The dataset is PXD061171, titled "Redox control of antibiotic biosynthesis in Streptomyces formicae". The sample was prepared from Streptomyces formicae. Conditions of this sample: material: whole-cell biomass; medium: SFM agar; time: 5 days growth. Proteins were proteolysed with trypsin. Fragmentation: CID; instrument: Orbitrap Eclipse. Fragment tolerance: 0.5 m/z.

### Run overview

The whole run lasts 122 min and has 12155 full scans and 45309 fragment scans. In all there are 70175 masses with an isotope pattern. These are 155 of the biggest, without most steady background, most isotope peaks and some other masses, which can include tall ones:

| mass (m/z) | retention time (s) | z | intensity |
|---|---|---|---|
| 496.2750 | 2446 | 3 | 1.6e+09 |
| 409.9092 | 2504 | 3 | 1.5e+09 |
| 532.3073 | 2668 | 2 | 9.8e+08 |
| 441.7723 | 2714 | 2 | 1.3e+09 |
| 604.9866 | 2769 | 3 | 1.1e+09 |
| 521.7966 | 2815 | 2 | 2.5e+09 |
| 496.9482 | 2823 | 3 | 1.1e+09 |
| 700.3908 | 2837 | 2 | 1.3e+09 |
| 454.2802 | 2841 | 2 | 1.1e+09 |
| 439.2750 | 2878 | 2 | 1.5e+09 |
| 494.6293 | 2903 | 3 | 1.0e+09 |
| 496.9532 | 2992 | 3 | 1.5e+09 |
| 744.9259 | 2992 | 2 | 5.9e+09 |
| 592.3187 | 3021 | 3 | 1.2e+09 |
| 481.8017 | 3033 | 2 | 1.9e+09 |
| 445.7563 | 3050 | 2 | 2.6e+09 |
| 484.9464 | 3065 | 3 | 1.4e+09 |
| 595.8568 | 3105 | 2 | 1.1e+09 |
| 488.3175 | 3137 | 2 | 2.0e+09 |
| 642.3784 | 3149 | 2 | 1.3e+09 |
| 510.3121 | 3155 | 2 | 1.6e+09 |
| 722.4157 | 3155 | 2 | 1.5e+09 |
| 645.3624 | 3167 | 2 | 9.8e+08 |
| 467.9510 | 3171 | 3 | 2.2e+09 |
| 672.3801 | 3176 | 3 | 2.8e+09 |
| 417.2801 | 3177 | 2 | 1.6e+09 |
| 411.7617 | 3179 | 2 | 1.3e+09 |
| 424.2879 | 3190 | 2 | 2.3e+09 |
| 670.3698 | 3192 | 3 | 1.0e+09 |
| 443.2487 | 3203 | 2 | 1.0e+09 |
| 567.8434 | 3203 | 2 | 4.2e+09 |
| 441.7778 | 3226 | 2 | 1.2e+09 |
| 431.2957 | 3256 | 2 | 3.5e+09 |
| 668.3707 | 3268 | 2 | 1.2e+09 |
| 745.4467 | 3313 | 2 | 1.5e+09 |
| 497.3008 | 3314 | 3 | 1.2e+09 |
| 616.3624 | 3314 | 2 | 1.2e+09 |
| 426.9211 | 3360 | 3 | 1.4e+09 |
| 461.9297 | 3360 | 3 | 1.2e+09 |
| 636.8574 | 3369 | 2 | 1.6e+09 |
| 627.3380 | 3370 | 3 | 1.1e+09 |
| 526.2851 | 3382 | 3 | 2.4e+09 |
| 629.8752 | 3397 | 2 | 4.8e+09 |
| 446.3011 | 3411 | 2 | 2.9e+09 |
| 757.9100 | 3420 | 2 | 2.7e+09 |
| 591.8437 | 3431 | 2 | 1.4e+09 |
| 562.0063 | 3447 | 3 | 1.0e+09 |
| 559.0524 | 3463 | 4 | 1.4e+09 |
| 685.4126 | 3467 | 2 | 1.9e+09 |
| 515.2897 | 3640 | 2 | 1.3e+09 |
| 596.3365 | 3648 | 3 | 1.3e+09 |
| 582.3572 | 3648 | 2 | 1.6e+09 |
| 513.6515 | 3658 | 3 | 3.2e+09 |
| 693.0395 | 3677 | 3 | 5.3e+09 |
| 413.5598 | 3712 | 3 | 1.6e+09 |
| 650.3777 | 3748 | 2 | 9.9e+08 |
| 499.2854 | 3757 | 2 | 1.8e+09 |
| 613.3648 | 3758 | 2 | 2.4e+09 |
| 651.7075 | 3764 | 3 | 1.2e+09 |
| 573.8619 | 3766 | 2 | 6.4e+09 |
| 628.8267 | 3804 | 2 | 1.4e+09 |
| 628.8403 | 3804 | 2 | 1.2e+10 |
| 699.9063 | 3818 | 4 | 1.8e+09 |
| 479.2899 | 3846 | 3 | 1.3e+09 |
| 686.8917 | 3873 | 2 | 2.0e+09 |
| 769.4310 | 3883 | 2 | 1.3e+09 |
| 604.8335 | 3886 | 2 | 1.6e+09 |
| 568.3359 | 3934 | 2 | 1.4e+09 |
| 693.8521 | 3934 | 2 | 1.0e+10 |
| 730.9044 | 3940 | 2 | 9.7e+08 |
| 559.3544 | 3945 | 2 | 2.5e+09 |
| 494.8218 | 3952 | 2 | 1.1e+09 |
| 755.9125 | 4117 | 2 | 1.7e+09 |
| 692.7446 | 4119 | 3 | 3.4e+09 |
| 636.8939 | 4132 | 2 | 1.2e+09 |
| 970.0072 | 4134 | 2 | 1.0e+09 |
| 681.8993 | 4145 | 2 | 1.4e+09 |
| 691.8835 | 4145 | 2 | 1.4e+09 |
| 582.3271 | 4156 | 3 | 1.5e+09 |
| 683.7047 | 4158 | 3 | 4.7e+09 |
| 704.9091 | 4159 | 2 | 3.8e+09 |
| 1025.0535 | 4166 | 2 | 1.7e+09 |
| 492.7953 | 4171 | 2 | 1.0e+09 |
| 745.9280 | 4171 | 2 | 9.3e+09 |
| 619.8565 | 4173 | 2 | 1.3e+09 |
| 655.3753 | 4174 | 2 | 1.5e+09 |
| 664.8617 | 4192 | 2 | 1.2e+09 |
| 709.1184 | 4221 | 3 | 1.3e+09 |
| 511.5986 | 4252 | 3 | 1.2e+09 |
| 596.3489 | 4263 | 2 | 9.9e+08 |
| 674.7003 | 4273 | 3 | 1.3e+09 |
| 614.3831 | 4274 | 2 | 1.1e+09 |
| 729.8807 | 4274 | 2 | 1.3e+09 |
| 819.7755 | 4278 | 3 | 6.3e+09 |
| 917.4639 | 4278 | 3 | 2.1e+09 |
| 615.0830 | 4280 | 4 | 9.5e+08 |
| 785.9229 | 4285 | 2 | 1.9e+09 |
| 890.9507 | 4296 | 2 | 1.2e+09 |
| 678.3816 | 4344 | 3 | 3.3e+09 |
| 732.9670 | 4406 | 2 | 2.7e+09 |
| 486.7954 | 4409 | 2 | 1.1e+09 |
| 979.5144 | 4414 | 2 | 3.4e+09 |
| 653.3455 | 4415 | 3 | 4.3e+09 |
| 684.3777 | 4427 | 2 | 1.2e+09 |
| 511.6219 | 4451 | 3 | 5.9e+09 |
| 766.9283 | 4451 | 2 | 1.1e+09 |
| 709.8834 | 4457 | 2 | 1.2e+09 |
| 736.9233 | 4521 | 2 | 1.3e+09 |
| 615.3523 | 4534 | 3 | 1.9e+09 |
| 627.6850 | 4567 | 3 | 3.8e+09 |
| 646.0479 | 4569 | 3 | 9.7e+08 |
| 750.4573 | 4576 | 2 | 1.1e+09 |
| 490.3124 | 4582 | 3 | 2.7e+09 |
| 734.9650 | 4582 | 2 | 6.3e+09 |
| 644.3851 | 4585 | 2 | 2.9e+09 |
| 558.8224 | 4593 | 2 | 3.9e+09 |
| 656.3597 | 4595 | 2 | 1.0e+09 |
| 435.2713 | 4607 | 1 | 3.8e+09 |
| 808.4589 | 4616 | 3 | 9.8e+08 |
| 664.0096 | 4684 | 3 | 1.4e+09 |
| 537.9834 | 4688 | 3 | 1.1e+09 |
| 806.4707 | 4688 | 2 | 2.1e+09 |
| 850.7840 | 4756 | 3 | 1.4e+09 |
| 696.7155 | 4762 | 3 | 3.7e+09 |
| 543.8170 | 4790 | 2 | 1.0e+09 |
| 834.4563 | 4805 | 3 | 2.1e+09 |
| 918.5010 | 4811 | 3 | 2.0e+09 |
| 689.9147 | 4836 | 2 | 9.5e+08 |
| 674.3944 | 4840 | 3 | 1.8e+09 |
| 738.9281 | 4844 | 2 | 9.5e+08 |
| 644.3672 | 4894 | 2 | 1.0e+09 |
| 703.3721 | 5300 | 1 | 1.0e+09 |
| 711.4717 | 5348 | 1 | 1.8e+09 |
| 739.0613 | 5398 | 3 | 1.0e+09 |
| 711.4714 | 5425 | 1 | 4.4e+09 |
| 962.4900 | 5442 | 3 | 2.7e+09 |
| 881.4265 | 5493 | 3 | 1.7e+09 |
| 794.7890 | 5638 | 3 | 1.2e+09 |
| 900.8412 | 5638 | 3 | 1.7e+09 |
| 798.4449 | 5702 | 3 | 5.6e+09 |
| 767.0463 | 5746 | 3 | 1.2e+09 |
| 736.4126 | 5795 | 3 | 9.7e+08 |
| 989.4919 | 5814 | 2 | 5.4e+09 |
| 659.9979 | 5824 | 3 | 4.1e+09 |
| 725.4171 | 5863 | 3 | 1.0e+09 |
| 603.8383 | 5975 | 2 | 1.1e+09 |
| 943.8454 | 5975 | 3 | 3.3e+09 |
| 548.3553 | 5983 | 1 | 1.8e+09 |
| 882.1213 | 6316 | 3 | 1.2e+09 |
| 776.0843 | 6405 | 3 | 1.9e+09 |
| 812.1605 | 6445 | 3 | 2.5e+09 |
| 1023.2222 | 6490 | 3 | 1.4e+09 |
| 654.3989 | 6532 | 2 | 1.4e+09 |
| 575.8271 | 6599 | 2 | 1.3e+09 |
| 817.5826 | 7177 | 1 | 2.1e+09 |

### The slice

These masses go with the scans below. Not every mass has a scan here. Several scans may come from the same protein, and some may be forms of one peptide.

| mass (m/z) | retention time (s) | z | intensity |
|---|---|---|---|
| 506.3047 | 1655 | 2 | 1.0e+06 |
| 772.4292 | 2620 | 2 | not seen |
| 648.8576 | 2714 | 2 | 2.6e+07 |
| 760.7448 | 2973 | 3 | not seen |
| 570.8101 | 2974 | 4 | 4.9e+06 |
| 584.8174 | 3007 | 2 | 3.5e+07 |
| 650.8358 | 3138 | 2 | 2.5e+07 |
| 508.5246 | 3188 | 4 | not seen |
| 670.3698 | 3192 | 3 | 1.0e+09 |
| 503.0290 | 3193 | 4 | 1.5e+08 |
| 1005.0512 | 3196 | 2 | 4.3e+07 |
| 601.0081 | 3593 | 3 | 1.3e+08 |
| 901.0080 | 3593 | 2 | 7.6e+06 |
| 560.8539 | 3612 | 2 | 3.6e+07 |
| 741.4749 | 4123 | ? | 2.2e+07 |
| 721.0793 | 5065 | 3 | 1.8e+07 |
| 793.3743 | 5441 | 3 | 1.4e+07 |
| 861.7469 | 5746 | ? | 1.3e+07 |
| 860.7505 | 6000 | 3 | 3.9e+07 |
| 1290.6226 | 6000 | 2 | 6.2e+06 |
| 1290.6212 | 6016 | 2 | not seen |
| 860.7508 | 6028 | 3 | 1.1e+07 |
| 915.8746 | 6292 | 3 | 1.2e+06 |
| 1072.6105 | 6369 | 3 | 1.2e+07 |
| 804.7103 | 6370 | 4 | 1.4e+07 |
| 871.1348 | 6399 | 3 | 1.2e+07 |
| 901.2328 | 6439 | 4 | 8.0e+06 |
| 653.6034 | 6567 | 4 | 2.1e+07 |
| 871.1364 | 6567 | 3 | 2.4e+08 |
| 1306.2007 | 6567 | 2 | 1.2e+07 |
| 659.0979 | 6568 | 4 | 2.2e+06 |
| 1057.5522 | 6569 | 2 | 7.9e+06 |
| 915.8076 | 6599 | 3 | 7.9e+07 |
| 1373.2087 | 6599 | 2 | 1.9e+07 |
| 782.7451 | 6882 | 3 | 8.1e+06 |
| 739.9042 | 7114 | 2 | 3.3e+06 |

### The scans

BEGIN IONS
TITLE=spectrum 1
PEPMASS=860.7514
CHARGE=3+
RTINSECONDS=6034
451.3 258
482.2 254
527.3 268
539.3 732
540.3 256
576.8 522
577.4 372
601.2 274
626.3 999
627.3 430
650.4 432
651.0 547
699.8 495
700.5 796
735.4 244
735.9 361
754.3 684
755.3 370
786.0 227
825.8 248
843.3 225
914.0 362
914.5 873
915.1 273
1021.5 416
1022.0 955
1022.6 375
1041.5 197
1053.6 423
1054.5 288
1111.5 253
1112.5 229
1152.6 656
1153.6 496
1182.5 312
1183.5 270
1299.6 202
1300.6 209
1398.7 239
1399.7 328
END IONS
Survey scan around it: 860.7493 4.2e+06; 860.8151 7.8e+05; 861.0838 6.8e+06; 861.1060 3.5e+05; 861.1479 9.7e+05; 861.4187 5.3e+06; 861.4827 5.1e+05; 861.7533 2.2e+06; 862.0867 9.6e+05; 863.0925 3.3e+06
Candidates:
1) [TMTpro]-YANDN[Deamidated]GIVFVADEIQSGFC[Carbamidomethyl]R (favoured)
2) [TMTpro]-YAN[Deamidated]DNGIVFVADEIQSGFC[Carbamidomethyl]R (outside chance)
Peak identities (top candidate):
626.3	y5
539.3	y4 or b2
754.3	y6
1152.6	b8
1153.6	b8 isotope
699.8	b10++
627.3	y5 isotope
1053.6	b7
1021.5	y18++ or b16++
755.3	y6 isotope
914.0	b14++
1182.5	y10
1054.5	b7 isotope
1183.5	y10 isotope
527.3	b7++
482.2	y3
1111.5	y9
735.4	b11++
1398.7	b10
1299.6	b9

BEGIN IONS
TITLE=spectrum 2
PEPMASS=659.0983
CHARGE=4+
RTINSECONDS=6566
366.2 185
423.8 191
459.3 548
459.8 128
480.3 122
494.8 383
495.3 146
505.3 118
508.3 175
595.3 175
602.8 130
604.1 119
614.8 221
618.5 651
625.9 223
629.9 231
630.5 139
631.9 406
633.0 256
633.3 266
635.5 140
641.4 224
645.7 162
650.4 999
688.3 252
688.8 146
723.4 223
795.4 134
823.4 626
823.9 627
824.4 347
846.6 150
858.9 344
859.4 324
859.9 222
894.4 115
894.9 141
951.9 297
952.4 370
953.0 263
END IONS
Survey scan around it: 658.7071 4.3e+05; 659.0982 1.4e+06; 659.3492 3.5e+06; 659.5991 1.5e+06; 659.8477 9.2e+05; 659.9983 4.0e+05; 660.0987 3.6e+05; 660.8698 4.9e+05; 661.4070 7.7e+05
Candidates: none found

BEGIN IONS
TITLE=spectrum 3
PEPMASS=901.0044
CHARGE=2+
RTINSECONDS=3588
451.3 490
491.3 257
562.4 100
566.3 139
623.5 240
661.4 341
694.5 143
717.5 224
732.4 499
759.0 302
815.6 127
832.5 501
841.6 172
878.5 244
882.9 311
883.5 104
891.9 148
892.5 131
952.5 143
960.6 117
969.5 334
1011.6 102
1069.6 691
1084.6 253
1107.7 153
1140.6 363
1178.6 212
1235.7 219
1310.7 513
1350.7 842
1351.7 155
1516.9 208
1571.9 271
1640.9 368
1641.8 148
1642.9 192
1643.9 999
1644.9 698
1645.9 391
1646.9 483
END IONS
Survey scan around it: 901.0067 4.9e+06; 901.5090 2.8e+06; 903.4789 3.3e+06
Candidates:
1) [TMTpro]-ADAVAPYADTAK[TMTpro] (probable)
Peak identities:
1350.7	b11
1069.6	y7
1310.7	y10
732.4	b5
451.3	y1
1140.6	y8
661.4	b4
491.3	b2
623.5	y3
1178.6	b9
1351.7	b11 isotope
891.9	p-H2O++
562.4	b3

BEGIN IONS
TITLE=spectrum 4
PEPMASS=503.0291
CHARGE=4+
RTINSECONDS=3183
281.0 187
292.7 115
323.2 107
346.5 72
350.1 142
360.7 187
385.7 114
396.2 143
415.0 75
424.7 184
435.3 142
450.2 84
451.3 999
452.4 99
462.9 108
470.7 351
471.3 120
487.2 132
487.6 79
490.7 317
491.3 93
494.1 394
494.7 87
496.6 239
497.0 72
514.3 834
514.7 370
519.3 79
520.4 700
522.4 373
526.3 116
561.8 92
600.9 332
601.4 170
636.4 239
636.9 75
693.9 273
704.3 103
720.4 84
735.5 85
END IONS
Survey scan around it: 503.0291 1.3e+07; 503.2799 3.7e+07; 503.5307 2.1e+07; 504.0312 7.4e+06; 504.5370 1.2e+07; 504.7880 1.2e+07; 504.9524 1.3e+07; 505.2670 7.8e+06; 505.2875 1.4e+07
Candidates:
1) [TMTpro]-HAADAVAPYADTAK[TMTpro] (secure)
Peak identities:
451.3	y1
522.4	y2
470.7	b7++
600.9	b9++
693.9	b11++
636.4	b10++
350.1	b4++
435.3	b6++
292.7	b3++
385.7	b5++
452.4	y1 isotope
735.5	b12-H2O++
720.4	y4-H2O
519.3	b8++

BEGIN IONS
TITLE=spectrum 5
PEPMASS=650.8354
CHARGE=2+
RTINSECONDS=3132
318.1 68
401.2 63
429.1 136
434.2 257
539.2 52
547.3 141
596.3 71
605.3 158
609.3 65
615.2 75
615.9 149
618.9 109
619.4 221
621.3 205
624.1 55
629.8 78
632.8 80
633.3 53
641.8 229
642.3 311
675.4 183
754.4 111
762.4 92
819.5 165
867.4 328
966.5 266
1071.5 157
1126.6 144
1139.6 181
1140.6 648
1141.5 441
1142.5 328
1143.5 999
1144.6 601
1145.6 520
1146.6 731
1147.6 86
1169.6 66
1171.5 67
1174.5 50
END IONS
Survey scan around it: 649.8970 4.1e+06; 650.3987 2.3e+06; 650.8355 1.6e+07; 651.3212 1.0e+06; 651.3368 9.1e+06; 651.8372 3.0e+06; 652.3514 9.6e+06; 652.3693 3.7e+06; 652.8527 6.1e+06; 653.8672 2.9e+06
Candidates:
1) [TMTpro]-EIQSGFC[Carbamidomethyl]R (secure)
Peak identities:
867.4	y7
642.3	p-H2O++
966.5	b6
434.2	b1
675.4	b3
819.5	b5
1126.6	b7
547.3	b2
754.4	y6
762.4	b4
318.1	y2-NH3
609.3	y5-NH3
539.2	y4

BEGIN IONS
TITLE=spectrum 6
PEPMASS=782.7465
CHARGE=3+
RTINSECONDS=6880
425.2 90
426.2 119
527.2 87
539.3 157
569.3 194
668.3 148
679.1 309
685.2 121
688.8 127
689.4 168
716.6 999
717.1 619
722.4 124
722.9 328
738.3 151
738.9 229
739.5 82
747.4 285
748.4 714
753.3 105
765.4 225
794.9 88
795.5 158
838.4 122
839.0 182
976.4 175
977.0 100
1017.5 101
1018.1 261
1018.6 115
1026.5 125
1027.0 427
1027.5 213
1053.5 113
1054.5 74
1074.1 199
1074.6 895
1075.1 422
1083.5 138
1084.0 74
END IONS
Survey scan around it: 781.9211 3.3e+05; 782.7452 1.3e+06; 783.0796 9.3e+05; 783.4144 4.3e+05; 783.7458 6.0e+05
Candidates:
1) [TMTpro]-SC[Carbamidomethyl]SDIDAPLLVISQFTLY (uncertain)
Peak identities:
1027.0	b16++
738.9	b11++
1074.1	b17-H2O++
976.4	b15++
1083.5	y9
688.8	b10++
838.4	b13++
1053.5	b7
1017.5	b16-H2O++
794.9	b12++
1054.5	b7 isotope

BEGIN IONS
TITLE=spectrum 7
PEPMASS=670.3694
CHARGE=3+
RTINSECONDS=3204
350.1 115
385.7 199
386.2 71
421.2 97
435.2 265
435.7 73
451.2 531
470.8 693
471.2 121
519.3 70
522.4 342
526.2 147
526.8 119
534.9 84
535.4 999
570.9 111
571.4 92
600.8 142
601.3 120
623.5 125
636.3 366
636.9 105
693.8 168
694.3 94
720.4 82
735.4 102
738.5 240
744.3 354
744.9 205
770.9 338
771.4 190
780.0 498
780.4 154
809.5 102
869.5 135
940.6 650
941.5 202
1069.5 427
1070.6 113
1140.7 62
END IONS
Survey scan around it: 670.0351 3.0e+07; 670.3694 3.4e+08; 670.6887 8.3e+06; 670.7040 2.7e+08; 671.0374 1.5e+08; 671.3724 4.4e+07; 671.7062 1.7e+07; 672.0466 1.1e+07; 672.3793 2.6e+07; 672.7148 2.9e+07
The same neutral mass as scan 4, at another charge and at about the same time. Shared peaks include that scan's b6++, b7++, b8++, b9++, b10++, b11++, y1 and y2.
Candidates:
1) [TMTpro]-HAADAVAPYADTAK[TMTpro] (secure)
Peak identities:
535.4	y7++
470.8	b7++
940.6	b7
451.2	y1
780.0	b13++
1069.5	y7
636.3	b10++
744.3	b12++
522.4	y2
770.9	b13-H2O++
435.2	b6++
738.5	y4
941.5	b7 isotope
385.7	b5++
693.8	b11++
600.8	b9++
869.5	b6
623.5	y3
1070.6	y7 isotope
570.9	y8++
809.5	y5
735.4	b12-H2O++
720.4	y4-H2O
519.3	b8++
1140.7	y8

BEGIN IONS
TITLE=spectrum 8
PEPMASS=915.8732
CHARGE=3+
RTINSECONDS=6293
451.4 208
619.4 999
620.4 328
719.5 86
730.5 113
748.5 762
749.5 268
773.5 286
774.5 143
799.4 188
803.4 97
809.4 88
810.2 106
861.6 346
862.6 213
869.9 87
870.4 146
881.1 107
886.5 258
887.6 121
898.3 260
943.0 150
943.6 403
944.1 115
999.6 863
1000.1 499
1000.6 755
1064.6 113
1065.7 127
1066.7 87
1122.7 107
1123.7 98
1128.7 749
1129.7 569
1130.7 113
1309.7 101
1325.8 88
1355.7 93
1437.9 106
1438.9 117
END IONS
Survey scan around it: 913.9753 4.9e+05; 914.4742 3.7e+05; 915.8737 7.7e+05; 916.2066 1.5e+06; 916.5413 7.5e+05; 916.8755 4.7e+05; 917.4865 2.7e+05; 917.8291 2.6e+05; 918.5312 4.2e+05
Candidates:
1) [TMTpro]-NVAAIIIEPVLGEGGFIEPAK[TMTpro] (secure)
Peak identities:
619.4	y3
748.5	y4
1128.7	b8
1129.7	b8 isotope
1000.1	b17++
861.6	y5
620.4	y3 isotope
773.5	b5
749.5	y4 isotope
886.5	b6
862.6	y5 isotope
451.4	y1
943.0	b16++
774.5	b5 isotope
1065.7	y7
887.6	b6 isotope
1438.9	b11 isotope
730.5	y4-H2O
1064.6	b18++
1122.7	y8
1437.9	b11
803.4	b13-H2O++
809.4	y13++
1066.7	y7 isotope
869.9	b15++
719.5	b11++

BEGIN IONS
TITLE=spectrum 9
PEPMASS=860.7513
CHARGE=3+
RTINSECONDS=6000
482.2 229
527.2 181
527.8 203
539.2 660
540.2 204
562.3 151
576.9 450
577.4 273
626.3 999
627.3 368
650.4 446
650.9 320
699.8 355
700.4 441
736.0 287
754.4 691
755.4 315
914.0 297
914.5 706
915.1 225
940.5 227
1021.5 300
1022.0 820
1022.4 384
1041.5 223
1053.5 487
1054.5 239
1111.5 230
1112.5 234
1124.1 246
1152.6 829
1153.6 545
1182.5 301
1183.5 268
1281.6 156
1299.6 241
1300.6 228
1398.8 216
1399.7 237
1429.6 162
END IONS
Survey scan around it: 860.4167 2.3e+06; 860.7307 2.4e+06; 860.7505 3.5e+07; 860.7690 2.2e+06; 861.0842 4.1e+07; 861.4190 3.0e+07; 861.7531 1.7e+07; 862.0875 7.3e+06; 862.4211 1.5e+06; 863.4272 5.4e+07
Candidates:
1) [TMTpro]-YANDN[Deamidated]GIVFVADEIQSGFC[Carbamidomethyl]R (favoured)
2) [TMTpro]-YAN[Deamidated]DNGIVFVADEIQSGFC[Carbamidomethyl]R (outside chance)
Peak identities (top candidate):
626.3	y5
1152.6	b8
914.5	b14++
754.4	y6
539.2	y4
1153.6	b8 isotope
1053.5	b7
627.3	y5 isotope
699.8	b10++
755.4	y6 isotope
1182.5	y10
1021.5	y18++ or b16++
1183.5	y10 isotope
1299.6	b9
1054.5	b7 isotope
1399.7	b10 isotope
1111.5	y9
482.2	y3
1300.6	b9 isotope
940.5	b6
1041.5	b17-H2O++ or b17-NH3++
1398.8	b10
540.2	y4 isotope
527.2	b7++
1281.6	y11

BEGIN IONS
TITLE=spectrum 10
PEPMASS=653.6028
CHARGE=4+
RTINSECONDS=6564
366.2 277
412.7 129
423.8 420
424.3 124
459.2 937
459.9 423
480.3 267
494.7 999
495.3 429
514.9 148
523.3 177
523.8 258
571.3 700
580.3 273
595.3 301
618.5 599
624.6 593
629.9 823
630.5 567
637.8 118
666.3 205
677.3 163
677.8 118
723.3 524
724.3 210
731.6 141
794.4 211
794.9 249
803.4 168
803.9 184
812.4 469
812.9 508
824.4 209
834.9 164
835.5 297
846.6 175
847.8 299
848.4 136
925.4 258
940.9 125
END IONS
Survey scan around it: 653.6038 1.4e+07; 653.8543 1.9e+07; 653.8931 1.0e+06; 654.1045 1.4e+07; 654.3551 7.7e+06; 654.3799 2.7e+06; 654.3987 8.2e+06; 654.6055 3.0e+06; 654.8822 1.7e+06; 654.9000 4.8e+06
Candidates:
1) [TMTpro]-VTLLDAAGNVVDTLTTGADGTFR (secure)
Peak identities:
618.5	b3
723.3	y7
812.9	y16++
595.3	y5
847.8	y17++
480.3	y4
925.4	y9
724.3	y7 isotope
824.4	y8
666.3	y6
846.6	b5
677.3	y13++
731.6	b4
940.9	y19++

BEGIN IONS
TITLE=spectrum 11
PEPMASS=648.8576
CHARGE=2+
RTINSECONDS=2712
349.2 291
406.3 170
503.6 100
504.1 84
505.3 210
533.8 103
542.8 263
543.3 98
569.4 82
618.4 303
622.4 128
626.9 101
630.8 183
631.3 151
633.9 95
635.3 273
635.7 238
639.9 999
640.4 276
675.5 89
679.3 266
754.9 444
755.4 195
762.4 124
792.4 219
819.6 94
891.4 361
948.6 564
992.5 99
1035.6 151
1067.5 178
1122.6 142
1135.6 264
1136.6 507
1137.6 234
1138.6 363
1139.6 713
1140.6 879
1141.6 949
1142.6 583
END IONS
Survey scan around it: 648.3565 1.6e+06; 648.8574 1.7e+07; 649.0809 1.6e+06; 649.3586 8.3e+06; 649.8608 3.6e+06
Candidates:
1) [TMTpro]-TVLGSGESSR (secure)
Peak identities:
639.9	p-H2O++
948.6	b7
891.4	y9
618.4	b3
349.2	y3
679.3	y7
792.4	y8
505.3	b2
406.3	b1
1035.6	b8
1122.6	b9
622.4	y6
762.4	b5
819.6	b6
675.5	b4

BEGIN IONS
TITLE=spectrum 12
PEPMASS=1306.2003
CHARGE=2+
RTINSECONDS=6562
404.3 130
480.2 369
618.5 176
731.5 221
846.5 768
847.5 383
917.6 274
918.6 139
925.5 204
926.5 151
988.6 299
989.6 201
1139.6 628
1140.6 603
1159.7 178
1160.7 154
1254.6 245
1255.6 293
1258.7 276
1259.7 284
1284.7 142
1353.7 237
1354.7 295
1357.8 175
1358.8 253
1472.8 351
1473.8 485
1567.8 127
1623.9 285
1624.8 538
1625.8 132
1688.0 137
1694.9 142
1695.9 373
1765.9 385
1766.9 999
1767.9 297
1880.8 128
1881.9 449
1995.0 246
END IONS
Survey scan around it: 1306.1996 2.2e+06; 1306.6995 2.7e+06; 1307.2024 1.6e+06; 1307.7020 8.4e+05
Same neutral mass as scan 10, in a different charge state and at about the same time. Recurring here: that scan's b3, b4, b5, y4 and y9.
Candidates:
1) [TMTpro]-VTLLDAAGNVVDTLTTGADGTFR (secure)
Peak identities:
846.5	b5
1139.6	y11
1765.9	y18
847.5	b5 isotope
480.2	y4
1472.8	b12
988.6	b7
1623.9	y16
1258.7	b10
917.6	b6
1254.6	y12
1353.7	y13
731.5	b4
925.5	y9
989.6	b7 isotope
1159.7	b9
618.5	b3
1357.8	b11
1160.7	b9 isotope
926.5	y9 isotope
1694.9	y17
918.6	b6 isotope
404.3	b1
1880.8	y19

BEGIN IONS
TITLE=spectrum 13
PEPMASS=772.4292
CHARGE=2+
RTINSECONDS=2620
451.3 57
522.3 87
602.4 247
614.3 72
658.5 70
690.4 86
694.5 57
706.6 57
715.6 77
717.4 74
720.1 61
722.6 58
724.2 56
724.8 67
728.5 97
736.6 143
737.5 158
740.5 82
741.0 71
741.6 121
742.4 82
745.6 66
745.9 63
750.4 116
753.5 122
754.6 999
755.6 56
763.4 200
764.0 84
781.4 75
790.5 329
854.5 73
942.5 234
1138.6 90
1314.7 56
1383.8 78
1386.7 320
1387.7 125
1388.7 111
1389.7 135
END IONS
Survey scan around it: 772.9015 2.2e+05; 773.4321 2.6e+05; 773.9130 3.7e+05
Candidates:
1) [TMTpro]-TGQVHDTLAAAR (secure)
Peak identities:
602.4	y6
942.5	b6
763.4	p-H2O++
1138.6	y11
522.3	b7++
690.4	b4
717.4	y7
854.5	y8
614.3	b9++

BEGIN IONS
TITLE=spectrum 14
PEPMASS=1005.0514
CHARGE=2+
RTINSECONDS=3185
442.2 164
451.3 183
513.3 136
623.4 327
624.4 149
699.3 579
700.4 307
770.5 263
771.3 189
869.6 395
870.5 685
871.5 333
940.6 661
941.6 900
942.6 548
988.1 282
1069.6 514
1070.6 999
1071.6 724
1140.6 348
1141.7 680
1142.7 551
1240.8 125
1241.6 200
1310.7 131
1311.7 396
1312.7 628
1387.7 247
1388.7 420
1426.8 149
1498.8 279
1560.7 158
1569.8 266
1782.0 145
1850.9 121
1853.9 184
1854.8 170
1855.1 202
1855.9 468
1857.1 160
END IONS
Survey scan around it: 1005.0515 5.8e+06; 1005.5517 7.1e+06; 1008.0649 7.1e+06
Same neutral mass as scan 7, at another charge and at about the same time. Shared peaks include that scan's b6, b7, y1, y3, y7 and y8.
Candidates:
1) [TMTpro]-HAADAVAPYADTAK[TMTpro] (secure)
Peak identities:
940.6	b7
699.3	b4
1069.6	y7
869.6	b6
1140.6	y8
623.4	y3
700.4	b4 isotope
770.5	b5
451.3	y1
442.2	b1
624.4	y3 isotope
513.3	b2
1310.7	y10

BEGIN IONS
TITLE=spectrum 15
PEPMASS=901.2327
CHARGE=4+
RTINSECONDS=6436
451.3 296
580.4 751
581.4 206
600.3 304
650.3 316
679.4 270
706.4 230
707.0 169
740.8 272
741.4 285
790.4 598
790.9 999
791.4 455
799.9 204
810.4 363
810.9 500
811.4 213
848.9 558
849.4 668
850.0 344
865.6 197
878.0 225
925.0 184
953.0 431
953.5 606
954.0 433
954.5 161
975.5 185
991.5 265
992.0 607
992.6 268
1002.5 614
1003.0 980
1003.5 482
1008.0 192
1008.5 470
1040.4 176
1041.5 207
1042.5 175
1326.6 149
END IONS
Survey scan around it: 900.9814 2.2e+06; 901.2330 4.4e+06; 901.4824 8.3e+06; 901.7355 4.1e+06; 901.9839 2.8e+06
Candidates:
1) [TMTpro]-TYYAPNNAVLSVVGDIDPEQTLAWVEK[TMTpro] picked at isotope +1 (favoured)
2) [TMTpro]-TYYAPN[Deamidated]NAVLSVVGDIDPEQTLAWVEK[TMTpro] (outside chance)
3) [TMTpro]-TYYAPNN[Deamidated]AVLSVVGDIDPEQTLAWVEK[TMTpro] (outside chance)
Peak identities (top candidate):
1003.0	y15++
580.4	y2
849.4	b13++
992.0	b16++
953.5	y14++
810.4	y11++
451.3	y1
679.4	y3
706.4	b10++
581.4	y2 isotope
865.6	y4
925.0	y13++

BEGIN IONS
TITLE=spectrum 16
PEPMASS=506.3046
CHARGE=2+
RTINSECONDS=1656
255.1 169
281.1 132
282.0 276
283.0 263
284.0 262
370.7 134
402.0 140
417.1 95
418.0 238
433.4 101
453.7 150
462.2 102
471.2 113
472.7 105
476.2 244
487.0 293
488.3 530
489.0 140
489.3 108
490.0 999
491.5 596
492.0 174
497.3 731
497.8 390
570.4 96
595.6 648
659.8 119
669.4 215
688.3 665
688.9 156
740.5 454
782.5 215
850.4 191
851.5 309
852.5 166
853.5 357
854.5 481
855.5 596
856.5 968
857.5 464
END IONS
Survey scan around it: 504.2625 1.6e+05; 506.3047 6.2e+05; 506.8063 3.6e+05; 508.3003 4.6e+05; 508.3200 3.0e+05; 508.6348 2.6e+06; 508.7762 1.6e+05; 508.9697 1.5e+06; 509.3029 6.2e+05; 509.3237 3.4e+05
Candidates: no reliable match

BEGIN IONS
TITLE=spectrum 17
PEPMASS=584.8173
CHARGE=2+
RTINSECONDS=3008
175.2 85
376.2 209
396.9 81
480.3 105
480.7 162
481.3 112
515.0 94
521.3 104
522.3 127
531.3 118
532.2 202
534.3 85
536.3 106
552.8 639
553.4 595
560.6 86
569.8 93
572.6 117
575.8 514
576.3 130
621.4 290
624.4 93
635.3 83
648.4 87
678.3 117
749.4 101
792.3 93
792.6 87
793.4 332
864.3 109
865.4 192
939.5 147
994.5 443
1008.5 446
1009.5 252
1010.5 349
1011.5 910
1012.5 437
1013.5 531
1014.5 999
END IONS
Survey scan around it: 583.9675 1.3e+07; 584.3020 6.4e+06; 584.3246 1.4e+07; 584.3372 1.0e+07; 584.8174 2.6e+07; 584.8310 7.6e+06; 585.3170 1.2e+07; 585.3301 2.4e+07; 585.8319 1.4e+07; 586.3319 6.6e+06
Candidates:
1) [TMTpro]-ASASPFER (secure)
Peak identities:
575.8	p-H2O++
994.5	b7
793.4	y7
621.4	b4
376.2	b1
865.4	b6
531.3	y4-NH3
534.3	b3
175.2	y1
635.3	y5

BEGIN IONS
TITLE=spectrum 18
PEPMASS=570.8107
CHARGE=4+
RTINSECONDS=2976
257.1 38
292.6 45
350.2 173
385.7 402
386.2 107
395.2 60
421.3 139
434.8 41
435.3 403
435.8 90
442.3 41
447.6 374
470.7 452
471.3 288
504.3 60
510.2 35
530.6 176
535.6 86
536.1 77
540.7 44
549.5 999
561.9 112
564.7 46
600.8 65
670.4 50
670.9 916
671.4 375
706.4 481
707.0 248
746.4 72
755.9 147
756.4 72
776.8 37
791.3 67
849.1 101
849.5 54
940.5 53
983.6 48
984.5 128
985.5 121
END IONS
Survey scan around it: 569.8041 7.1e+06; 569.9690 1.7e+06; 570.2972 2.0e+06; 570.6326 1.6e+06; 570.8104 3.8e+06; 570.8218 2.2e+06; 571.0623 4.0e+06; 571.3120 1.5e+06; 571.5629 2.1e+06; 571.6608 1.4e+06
Relative to scan 4, the neutral mass is about 271.13 Da heavier. The peaks in common include scan 4's b3++, b4++, b5++, b6++, b7++ and b9++.
Candidates:
1) [TMTpro]-HAADAVAPYADTAK[TMTpro]DR (secure)
Peak identities:
670.9	y9++
706.4	y10++
470.7	b7++
435.3	b6++
385.7	b5++
447.6	y9+++ or y5++
350.2	b4++
755.9	y11++
849.1	y13++
791.3	y12++
600.8	b9++
504.3	y11+++
940.5	b7
292.6	b3++
442.3	b1
257.1	b2++
510.2	b8-H2O++

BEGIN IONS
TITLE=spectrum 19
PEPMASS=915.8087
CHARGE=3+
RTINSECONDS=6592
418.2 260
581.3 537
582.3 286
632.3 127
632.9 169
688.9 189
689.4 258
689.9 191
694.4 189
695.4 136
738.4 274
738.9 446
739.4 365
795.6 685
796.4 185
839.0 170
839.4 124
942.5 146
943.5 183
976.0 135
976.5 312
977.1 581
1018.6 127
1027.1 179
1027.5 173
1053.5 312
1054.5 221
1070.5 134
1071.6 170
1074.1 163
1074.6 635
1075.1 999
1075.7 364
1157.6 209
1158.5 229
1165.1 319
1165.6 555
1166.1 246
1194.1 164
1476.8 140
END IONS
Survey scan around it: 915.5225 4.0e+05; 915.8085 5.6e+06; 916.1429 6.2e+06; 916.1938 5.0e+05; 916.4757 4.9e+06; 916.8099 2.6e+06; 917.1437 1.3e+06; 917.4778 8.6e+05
Candidates:
1) [TMTpro]-SC[Carbamidomethyl]SDIDAPLLVISQFTLYGDAR (probable)
Peak identities:
581.3	y5
1053.5	b7
976.5	b15++
738.4	b11++
418.2	y4
1054.5	b7 isotope
1157.6	y10
688.9	b10++
694.4	y6
1074.1	b17-H2O++
942.5	y8
1070.5	y9
632.3	b9++
839.4	a5

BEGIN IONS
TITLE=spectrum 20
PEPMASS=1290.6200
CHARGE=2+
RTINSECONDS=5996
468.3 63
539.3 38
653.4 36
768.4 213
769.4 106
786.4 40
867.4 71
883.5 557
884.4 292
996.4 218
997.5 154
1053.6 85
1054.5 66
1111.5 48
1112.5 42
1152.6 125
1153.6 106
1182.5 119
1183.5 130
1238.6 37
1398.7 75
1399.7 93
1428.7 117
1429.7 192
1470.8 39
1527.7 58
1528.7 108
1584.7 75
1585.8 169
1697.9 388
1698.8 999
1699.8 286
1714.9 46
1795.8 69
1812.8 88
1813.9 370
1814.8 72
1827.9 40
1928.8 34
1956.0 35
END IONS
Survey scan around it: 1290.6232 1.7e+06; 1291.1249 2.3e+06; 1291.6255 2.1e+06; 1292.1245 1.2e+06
Candidates:
1) [TMTpro]-YANDN[Deamidated]GIVFVADEIQSGFC[Carbamidomethyl]R (secure)
Peak identities:
883.5	b5
1697.9	y15
884.4	b5 isotope
996.4	y8
768.4	b4
997.5	y8 isotope
1152.6	b8
1182.5	y10
1428.7	y12
769.4	b4 isotope
1153.6	b8 isotope
1812.8	y16
1053.6	b7
1398.7	b10
1584.7	b12
867.4	y7
1795.8	y16-NH3
1054.5	b7 isotope
468.3	b1
1527.7	y13
1111.5	y9
1112.5	y9 isotope
653.4	b3

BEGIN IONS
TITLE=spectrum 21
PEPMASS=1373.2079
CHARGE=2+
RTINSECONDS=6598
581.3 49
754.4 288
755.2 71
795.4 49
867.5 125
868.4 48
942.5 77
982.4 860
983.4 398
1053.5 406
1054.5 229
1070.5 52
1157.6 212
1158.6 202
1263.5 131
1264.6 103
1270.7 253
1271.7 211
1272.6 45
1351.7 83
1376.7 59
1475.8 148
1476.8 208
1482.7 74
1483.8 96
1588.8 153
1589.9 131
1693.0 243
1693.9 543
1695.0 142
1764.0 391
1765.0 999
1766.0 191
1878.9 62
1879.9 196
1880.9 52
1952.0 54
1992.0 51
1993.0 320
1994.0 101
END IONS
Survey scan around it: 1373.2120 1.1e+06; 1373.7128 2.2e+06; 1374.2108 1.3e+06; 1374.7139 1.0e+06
Same neutral mass as scan 19, in a different charge state and at about the same time. Recurring here: scan 19's b7, y5, y8, y9 and y10.
Candidates:
1) [TMTpro]-SC[Carbamidomethyl]SDIDAPLLVISQFTLYGDAR (secure)
Peak identities:
982.4	b6
1053.5	b7
983.4	b6 isotope
1764.0	y16
754.4	b4
1270.7	y11
1693.0	y15
1054.5	b7 isotope
1157.6	y10
1271.7	y11 isotope
1588.8	b12
1475.8	b11
1263.5	b9
1589.9	b12 isotope
867.5	b5
1264.6	b9 isotope
1351.7	y12-H2O
942.5	y8
1482.7	y13
755.2	b4 isotope
1878.9	y17
1376.7	b10
1070.5	y9
1992.0	y18
795.4	y7
581.3	y5
868.4	b5 isotope

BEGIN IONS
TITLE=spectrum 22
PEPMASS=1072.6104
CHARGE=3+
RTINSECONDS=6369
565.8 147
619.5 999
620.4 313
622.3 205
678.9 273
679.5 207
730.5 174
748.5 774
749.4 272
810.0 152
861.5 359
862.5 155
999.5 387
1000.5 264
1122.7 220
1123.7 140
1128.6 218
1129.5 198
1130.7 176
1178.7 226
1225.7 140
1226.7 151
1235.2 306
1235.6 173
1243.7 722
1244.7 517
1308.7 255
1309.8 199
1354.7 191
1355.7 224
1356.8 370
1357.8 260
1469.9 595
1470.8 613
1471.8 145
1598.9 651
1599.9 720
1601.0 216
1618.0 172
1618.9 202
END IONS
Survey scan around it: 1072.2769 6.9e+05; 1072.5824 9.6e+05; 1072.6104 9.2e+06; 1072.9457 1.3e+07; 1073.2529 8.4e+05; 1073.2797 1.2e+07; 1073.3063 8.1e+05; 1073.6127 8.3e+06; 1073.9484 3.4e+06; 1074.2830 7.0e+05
Compared with scan 8, this peptide measures about 470.21 Da heavier. Recurring here: that scan's y3, y4, y5 and y8. Shifted by that mass, divided by the ion's charge: that scan's b5 to 1243.7 (b10 here), b6 to 1356.8 (b11 here), b8 to 1598.9 (b13 here), b17++ to 1235.2 (b22++ here).
Candidates:
1) [TMTpro]-QVGADNVAAIIIEPVLGEGGFIEPAK[TMTpro] (probable)
Peak identities:
619.5	y3
748.5	y4
1243.7	b10
1598.9	b13
1470.8	b12 isotope
1469.9	b12
1244.7	b10 isotope
1356.8	b11
861.5	y5
620.4	y3 isotope
1235.2	b22++
678.9	b11++
749.4	y4 isotope
1357.8	b11 isotope
1308.7	y10
1122.7	y8
622.3	b10++
1618.9	y13 isotope
1309.8	y10 isotope
730.5	y4-H2O
1618.0	y13
862.5	y5 isotope
1226.7	b10-NH3
565.8	b9++
1123.7	y8 isotope
1225.7	b10-H2O or b22-H2O++

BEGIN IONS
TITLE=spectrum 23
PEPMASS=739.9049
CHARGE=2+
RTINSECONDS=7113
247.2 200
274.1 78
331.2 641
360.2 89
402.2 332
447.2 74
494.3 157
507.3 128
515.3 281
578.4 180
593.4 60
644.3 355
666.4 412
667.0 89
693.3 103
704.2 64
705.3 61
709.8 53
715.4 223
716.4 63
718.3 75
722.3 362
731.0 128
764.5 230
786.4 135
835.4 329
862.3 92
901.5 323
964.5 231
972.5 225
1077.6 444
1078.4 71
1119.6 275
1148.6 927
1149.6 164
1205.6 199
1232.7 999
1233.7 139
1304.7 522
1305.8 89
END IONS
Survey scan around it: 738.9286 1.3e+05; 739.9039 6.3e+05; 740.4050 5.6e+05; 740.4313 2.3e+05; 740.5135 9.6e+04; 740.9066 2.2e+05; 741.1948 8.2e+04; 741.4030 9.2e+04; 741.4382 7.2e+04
Candidates:
1) [Acetyl]-MRRSAPAPAPAGVR (uncertain)
Peak identities:
1148.6	b11
331.2	y3
1304.7	b13
1077.6	b10
644.3	b5
402.2	y4
835.4	y9
1205.6	b12
731.0	p-H2O++
274.1	y2

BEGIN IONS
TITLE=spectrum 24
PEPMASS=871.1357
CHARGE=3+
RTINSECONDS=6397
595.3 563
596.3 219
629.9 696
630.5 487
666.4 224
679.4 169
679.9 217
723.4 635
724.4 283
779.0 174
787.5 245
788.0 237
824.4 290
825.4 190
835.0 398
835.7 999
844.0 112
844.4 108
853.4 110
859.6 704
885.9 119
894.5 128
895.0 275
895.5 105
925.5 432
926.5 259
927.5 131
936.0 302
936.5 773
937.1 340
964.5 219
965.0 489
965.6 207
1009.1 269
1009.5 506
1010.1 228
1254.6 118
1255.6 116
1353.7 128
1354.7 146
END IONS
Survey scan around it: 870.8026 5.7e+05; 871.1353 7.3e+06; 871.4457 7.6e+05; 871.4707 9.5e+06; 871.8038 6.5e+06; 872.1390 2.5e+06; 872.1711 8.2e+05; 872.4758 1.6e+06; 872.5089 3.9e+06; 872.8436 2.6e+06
Same neutral mass as scan 12, in a different charge state, but 3 min earlier. Recurring here: that scan's y9, y12 and y13.
Candidates:
1) [TMTpro]-VTLLDAAGNVVDTLTTGADGTFR (probable)
Peak identities:
629.9	b10++
723.4	y7
595.3	y5
1009.5	b18++
925.5	y9
835.0	b14-H2O++
936.0	b16-H2O++
824.4	y8
724.4	y7 isotope
895.0	b15++
926.5	y9 isotope
787.5	b13++
666.4	y6
596.3	y5 isotope
964.5	b17-H2O++
825.4	y8 isotope
679.4	b11++
1353.7	y13
1254.6	y12
1255.6	y12 isotope
844.0	b14++

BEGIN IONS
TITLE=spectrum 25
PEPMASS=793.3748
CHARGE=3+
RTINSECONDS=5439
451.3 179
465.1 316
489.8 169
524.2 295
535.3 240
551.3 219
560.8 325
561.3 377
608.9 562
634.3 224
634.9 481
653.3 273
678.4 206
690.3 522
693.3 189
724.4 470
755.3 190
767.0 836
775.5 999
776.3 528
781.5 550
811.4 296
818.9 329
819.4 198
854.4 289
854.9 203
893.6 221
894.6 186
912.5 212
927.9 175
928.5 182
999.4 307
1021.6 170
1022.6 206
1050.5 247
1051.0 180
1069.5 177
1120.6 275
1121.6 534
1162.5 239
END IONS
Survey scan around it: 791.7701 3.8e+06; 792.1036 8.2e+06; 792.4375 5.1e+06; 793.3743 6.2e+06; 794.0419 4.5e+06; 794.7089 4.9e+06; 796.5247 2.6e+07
Candidates:
1) [TMTpro]-VFPGGC[Carbamidomethyl]FFYSTSAEYDAR (secure)
Peak identities:
775.5	b11-H2O++
690.3	b9++
724.4	y6
818.9	b12-H2O++
999.4	y9
811.4	y7
524.2	y4
854.4	b13-H2O++
653.3	y5
535.3	b7++
1162.5	y10
551.3	b2
912.5	y8
1069.5	b7
927.9	b14++

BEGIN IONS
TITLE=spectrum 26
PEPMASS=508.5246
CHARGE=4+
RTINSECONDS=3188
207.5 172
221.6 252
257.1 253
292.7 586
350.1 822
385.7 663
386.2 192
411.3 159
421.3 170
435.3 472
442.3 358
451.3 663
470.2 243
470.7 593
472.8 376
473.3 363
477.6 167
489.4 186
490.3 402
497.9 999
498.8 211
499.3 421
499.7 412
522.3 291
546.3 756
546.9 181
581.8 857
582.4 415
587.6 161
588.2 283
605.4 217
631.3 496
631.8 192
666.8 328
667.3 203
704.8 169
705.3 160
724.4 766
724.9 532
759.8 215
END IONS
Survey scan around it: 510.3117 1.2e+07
Relative to scan 4, the neutral mass is about 21.98 Da heavier. Shared peaks include scan 4's b3++, b4++, b5++, b6++, b7++, y1 and y2. Moved by the same mass, divided by the ion's charge: that scan's b11++ to 704.8.
Candidates:
1) [TMTpro]-HAADAVAPYADTAK[TMTpro], carrying a sodium ion in place of a proton (+21.982 Da) at an undetermined site (probable)
Peak identities:
497.9	y6++
581.8	y8++
350.1	b4++
724.4	y11++
546.3	y7++
451.3	y1
385.7	b5++
470.7	b7++
292.7	b3++
631.3	y9++
435.3	b6++
442.3	b1
666.8	y10++
522.3	y2
257.1	b2++
221.6	b1++
605.4	y3-H2O
759.8	y12++
704.8	b11++

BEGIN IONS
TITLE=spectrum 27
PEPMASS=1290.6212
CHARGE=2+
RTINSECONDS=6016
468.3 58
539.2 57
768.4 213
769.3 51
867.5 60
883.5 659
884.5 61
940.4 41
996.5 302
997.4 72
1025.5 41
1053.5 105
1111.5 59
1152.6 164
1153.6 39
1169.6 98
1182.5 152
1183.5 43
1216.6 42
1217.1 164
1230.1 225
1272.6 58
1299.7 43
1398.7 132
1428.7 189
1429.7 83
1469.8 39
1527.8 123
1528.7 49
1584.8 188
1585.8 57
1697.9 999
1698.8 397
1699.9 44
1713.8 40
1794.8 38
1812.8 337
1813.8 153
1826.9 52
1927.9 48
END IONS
Same precursor as scan 20 and at about the same time. Shared peaks include scan 20's y7, y8, y9, y10, y12, y13, y15 and y16.
Candidates:
1) [TMTpro]-YANDN[Deamidated]GIVFVADEIQSGFC[Carbamidomethyl]R (secure)
Peak identities:
1697.9	y15
883.5	b5
1698.8	y15 isotope
1812.8	y16
996.5	y8
768.4	b4
1428.7	y12
1584.8	b12
1152.6	b8
1813.8	y16 isotope
1182.5	y10
1398.7	b10
1527.8	y13
1053.5	b7
1429.7	y12 isotope
997.4	y8 isotope
884.5	b5 isotope
867.5	y7
1111.5	y9
468.3	b1
1585.8	b12 isotope
1826.9	b14
769.3	b4 isotope
1528.7	y13 isotope
1927.9	y17
1299.7	b9
1183.5	y10 isotope
940.4	b6
1025.5	a7
1713.8	b13
1469.8	b11
1153.6	b8 isotope
1794.8	y16-H2O

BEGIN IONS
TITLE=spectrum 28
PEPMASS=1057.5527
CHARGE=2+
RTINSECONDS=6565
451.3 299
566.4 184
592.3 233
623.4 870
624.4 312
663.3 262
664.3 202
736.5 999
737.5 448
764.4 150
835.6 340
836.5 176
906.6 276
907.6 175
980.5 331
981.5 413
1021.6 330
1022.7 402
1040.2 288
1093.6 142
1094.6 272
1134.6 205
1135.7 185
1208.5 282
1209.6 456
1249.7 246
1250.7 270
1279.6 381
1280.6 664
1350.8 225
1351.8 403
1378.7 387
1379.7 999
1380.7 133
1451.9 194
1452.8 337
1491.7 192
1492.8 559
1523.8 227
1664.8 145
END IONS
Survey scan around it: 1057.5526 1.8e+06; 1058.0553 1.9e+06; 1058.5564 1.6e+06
Candidates: no confident match

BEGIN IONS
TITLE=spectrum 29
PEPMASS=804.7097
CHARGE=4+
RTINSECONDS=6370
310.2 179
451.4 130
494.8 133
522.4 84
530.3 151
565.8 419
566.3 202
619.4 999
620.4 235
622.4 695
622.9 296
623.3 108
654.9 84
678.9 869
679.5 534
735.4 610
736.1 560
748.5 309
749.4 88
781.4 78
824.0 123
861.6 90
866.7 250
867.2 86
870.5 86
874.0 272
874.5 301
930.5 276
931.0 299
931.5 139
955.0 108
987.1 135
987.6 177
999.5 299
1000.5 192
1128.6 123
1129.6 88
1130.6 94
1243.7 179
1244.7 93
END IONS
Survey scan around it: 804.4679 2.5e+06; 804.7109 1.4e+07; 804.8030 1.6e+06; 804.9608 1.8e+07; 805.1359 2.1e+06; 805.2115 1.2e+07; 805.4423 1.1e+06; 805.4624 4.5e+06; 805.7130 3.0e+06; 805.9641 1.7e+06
Same neutral mass as scan 22, at another charge and at about the same time. The peaks in common include that scan's b9++, b10, b10++, b11++, y3, y4 and y5.
Candidates:
1) [TMTpro]-QVGADNVAAIIIEPVLGEGGFIEPAK[TMTpro] (probable)
Peak identities:
619.4	y3
678.9	b11++
622.4	b10++
735.4	b12++
565.8	b9++
748.5	y4
931.0	y15++
874.0	y14++
620.4	y3 isotope
310.2	y3++
1243.7	b10
987.6	y16++
451.4	y1
955.0	b16++
1130.6	b9
1244.7	b10 isotope
861.6	y5
749.4	y4 isotope
522.4	y2
654.9	y10++

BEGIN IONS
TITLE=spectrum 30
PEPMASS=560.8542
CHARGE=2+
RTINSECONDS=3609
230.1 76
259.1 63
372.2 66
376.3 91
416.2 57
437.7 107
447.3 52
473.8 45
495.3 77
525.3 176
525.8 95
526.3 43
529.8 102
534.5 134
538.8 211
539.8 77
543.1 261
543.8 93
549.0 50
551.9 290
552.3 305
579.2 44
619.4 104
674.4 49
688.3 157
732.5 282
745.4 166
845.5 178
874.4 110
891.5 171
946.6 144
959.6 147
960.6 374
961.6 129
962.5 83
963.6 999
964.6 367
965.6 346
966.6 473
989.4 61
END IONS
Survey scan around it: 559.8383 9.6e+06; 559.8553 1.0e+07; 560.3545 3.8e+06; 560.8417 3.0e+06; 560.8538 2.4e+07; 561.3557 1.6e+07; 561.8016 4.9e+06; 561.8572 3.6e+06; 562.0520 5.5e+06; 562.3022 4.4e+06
Candidates:
1) [TMTpro]-AATAILTR (secure)
Peak identities:
552.3	p-H2O++
732.5	b5
845.5	b6
745.4	y7
946.6	b7
619.4	b4
376.3	b1
372.2	y3-NH3
259.1	y2-NH3
447.3	b2
674.4	y6

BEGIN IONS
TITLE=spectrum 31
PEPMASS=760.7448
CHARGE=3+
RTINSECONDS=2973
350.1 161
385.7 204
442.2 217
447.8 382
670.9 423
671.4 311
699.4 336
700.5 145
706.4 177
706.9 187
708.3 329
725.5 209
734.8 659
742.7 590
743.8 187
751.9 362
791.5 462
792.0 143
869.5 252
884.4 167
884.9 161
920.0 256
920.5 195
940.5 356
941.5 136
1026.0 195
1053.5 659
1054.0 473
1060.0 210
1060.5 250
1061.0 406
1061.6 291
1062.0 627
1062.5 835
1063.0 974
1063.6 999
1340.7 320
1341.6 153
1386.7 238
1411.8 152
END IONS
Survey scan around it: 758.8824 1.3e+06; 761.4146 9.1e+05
Same neutral mass as scan 18, in a different charge state and at about the same time. The peaks in common include scan 18's b1, b4++, b5++, b7, y9++, y10++ and y12++.
Candidates:
1) [TMTpro]-HAADAVAPYADTAK[TMTpro]DR (secure)
Peak identities:
1063.6	y7-NH3
1053.5	b15++
791.5	y12++
670.9	y9++
447.8	y9+++ or y5++
940.5	b7
699.4	b4
1340.7	y9
920.0	y15++
869.5	b6
1386.7	b11
442.2	b1
385.7	b5++
706.4	y10++
884.4	y14++
350.1	b4++
1341.6	y9 isotope
1411.8	y10
700.5	b4 isotope
941.5	b7 isotope

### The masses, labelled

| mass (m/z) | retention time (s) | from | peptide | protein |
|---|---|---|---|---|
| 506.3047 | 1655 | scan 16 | unassigned | - |
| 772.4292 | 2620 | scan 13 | [TMTpro]-TGQVHDTLAAAR | HTH tetR-type domain-containing protein (A0A291QJM4) |
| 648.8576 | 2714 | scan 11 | [TMTpro]-TVLGSGESSR | Zinc protease (A0A291QH06) |
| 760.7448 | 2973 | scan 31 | [TMTpro]-HAADAVAPYADTAK[TMTpro]DR | Cys-tRNA(Pro) deacylase YbaK (A0A291QC71) |
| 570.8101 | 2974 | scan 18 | [TMTpro]-HAADAVAPYADTAK[TMTpro]DR | Cys-tRNA(Pro) deacylase YbaK (A0A291QC71) |
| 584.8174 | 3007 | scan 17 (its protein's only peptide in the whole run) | [TMTpro]-ASASPFER | Uncharacterized protein (A0A291Q2D8) (rests on one peptide) |
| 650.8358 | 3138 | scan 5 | [TMTpro]-EIQSGFC[Carbamidomethyl]R | 4-aminobutyrate aminotransferase (A0A291QGL1) |
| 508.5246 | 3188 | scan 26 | [TMTpro]-HAADAVAPYADTAK[TMTpro] with a sodium ion in place of a proton (+21.982 Da) (unlocalised) | Cys-tRNA(Pro) deacylase YbaK (A0A291QC71) |
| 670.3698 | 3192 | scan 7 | [TMTpro]-HAADAVAPYADTAK[TMTpro] | Cys-tRNA(Pro) deacylase YbaK (A0A291QC71) |
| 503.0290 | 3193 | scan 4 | [TMTpro]-HAADAVAPYADTAK[TMTpro] | Cys-tRNA(Pro) deacylase YbaK (A0A291QC71) |
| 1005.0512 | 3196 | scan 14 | [TMTpro]-HAADAVAPYADTAK[TMTpro] | Cys-tRNA(Pro) deacylase YbaK (A0A291QC71) |
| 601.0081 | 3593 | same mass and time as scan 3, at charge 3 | [TMTpro]-ADAVAPYADTAK[TMTpro] | Cys-tRNA(Pro) deacylase YbaK (A0A291QC71) |
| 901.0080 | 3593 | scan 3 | [TMTpro]-ADAVAPYADTAK[TMTpro] | Cys-tRNA(Pro) deacylase YbaK (A0A291QC71) |
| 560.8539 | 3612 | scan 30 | [TMTpro]-AATAILTR | HTH tetR-type domain-containing protein (A0A291QJM4) |
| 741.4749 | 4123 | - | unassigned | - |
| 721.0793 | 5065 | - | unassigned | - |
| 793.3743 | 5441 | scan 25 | [TMTpro]-VFPGGC[Carbamidomethyl]FFYSTSAEYDAR | HTH tetR-type domain-containing protein (A0A291QJM4) |
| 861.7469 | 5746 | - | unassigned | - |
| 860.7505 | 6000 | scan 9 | [TMTpro]-YANDN[Deamidated]GIVFVADEIQSGFC[Carbamidomethyl]R (uncertain) | 4-aminobutyrate aminotransferase (A0A291QGL1), if the peptide is right |
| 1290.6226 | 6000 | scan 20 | [TMTpro]-YANDN[Deamidated]GIVFVADEIQSGFC[Carbamidomethyl]R | 4-aminobutyrate aminotransferase (A0A291QGL1) |
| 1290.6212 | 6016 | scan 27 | [TMTpro]-YANDN[Deamidated]GIVFVADEIQSGFC[Carbamidomethyl]R | 4-aminobutyrate aminotransferase (A0A291QGL1) |
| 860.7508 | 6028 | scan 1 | [TMTpro]-YANDN[Deamidated]GIVFVADEIQSGFC[Carbamidomethyl]R (uncertain) | 4-aminobutyrate aminotransferase (A0A291QGL1), if the peptide is right |
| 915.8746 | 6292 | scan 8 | [TMTpro]-NVAAIIIEPVLGEGGFIEPAK[TMTpro] | 4-aminobutyrate aminotransferase (A0A291QGL1) |
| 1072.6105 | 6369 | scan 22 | [TMTpro]-QVGADNVAAIIIEPVLGEGGFIEPAK[TMTpro] | 4-aminobutyrate aminotransferase (A0A291QGL1) |
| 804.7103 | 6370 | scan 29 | [TMTpro]-QVGADNVAAIIIEPVLGEGGFIEPAK[TMTpro] | 4-aminobutyrate aminotransferase (A0A291QGL1) |
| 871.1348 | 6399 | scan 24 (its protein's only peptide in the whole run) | [TMTpro]-VTLLDAAGNVVDTLTTGADGTFR | alpha-amylase (A0A291QK14) (rests on one peptide) |
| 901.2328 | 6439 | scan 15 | [TMTpro]-TYYAPNNAVLSVVGDIDPEQTLAWVEK[TMTpro] picked at isotope +1 (uncertain) | Zinc protease (A0A291QH06) |
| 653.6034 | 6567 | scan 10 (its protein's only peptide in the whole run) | [TMTpro]-VTLLDAAGNVVDTLTTGADGTFR | alpha-amylase (A0A291QK14) (rests on one peptide) |
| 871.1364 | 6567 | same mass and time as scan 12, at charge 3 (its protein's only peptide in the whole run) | [TMTpro]-VTLLDAAGNVVDTLTTGADGTFR | alpha-amylase (A0A291QK14) (rests on one peptide) |
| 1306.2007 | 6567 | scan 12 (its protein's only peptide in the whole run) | [TMTpro]-VTLLDAAGNVVDTLTTGADGTFR | alpha-amylase (A0A291QK14) (rests on one peptide) |
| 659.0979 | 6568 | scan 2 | unassigned | - |
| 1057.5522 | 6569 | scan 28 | unassigned | - |
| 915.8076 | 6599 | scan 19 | [TMTpro]-SC[Carbamidomethyl]SDIDAPLLVISQFTLYGDAR | dtd |
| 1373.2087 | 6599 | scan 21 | [TMTpro]-SC[Carbamidomethyl]SDIDAPLLVISQFTLYGDAR | dtd |
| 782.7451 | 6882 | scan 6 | [TMTpro]-SC[Carbamidomethyl]SDIDAPLLVISQFTLY (uncertain) | dtd, if the peptide is right |
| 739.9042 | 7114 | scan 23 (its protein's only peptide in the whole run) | [Acetyl]-MRRSAPAPAPAGVR (uncertain) | DAK2 domain-containing protein (A0ABY3WJ72), if the peptide is right (rests on one peptide) |

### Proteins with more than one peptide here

- Scans 3, 4, 7, 14, 18, 26 and 31: 3 peptides of Cys-tRNA(Pro) deacylase YbaK (KY5_4088c, A0A291QC71). These scans cover residues 20-35 of its 232 residues.
- Scans 5, 8, 20, 22, 27 and 29: 4 peptides of 4-aminobutyrate aminotransferase (KY5_5831c, A0A291QGL1). These scans cover residues 214-239 and 248-267 of its 444 residues. Scans 1 and 9 may belong here too.
- Scans 11 and 15: 2 peptides of Zinc protease (KY5_5973, A0A291QH06). These scans cover residues 197-223 and 285-294 of its 450 residues.
- Scans 13, 25 and 30: 3 peptides of HTH tetR-type domain-containing protein (KY5_6750c, A0A291QJM4). These scans cover residues 107-136 and 192-199 of its 220 residues.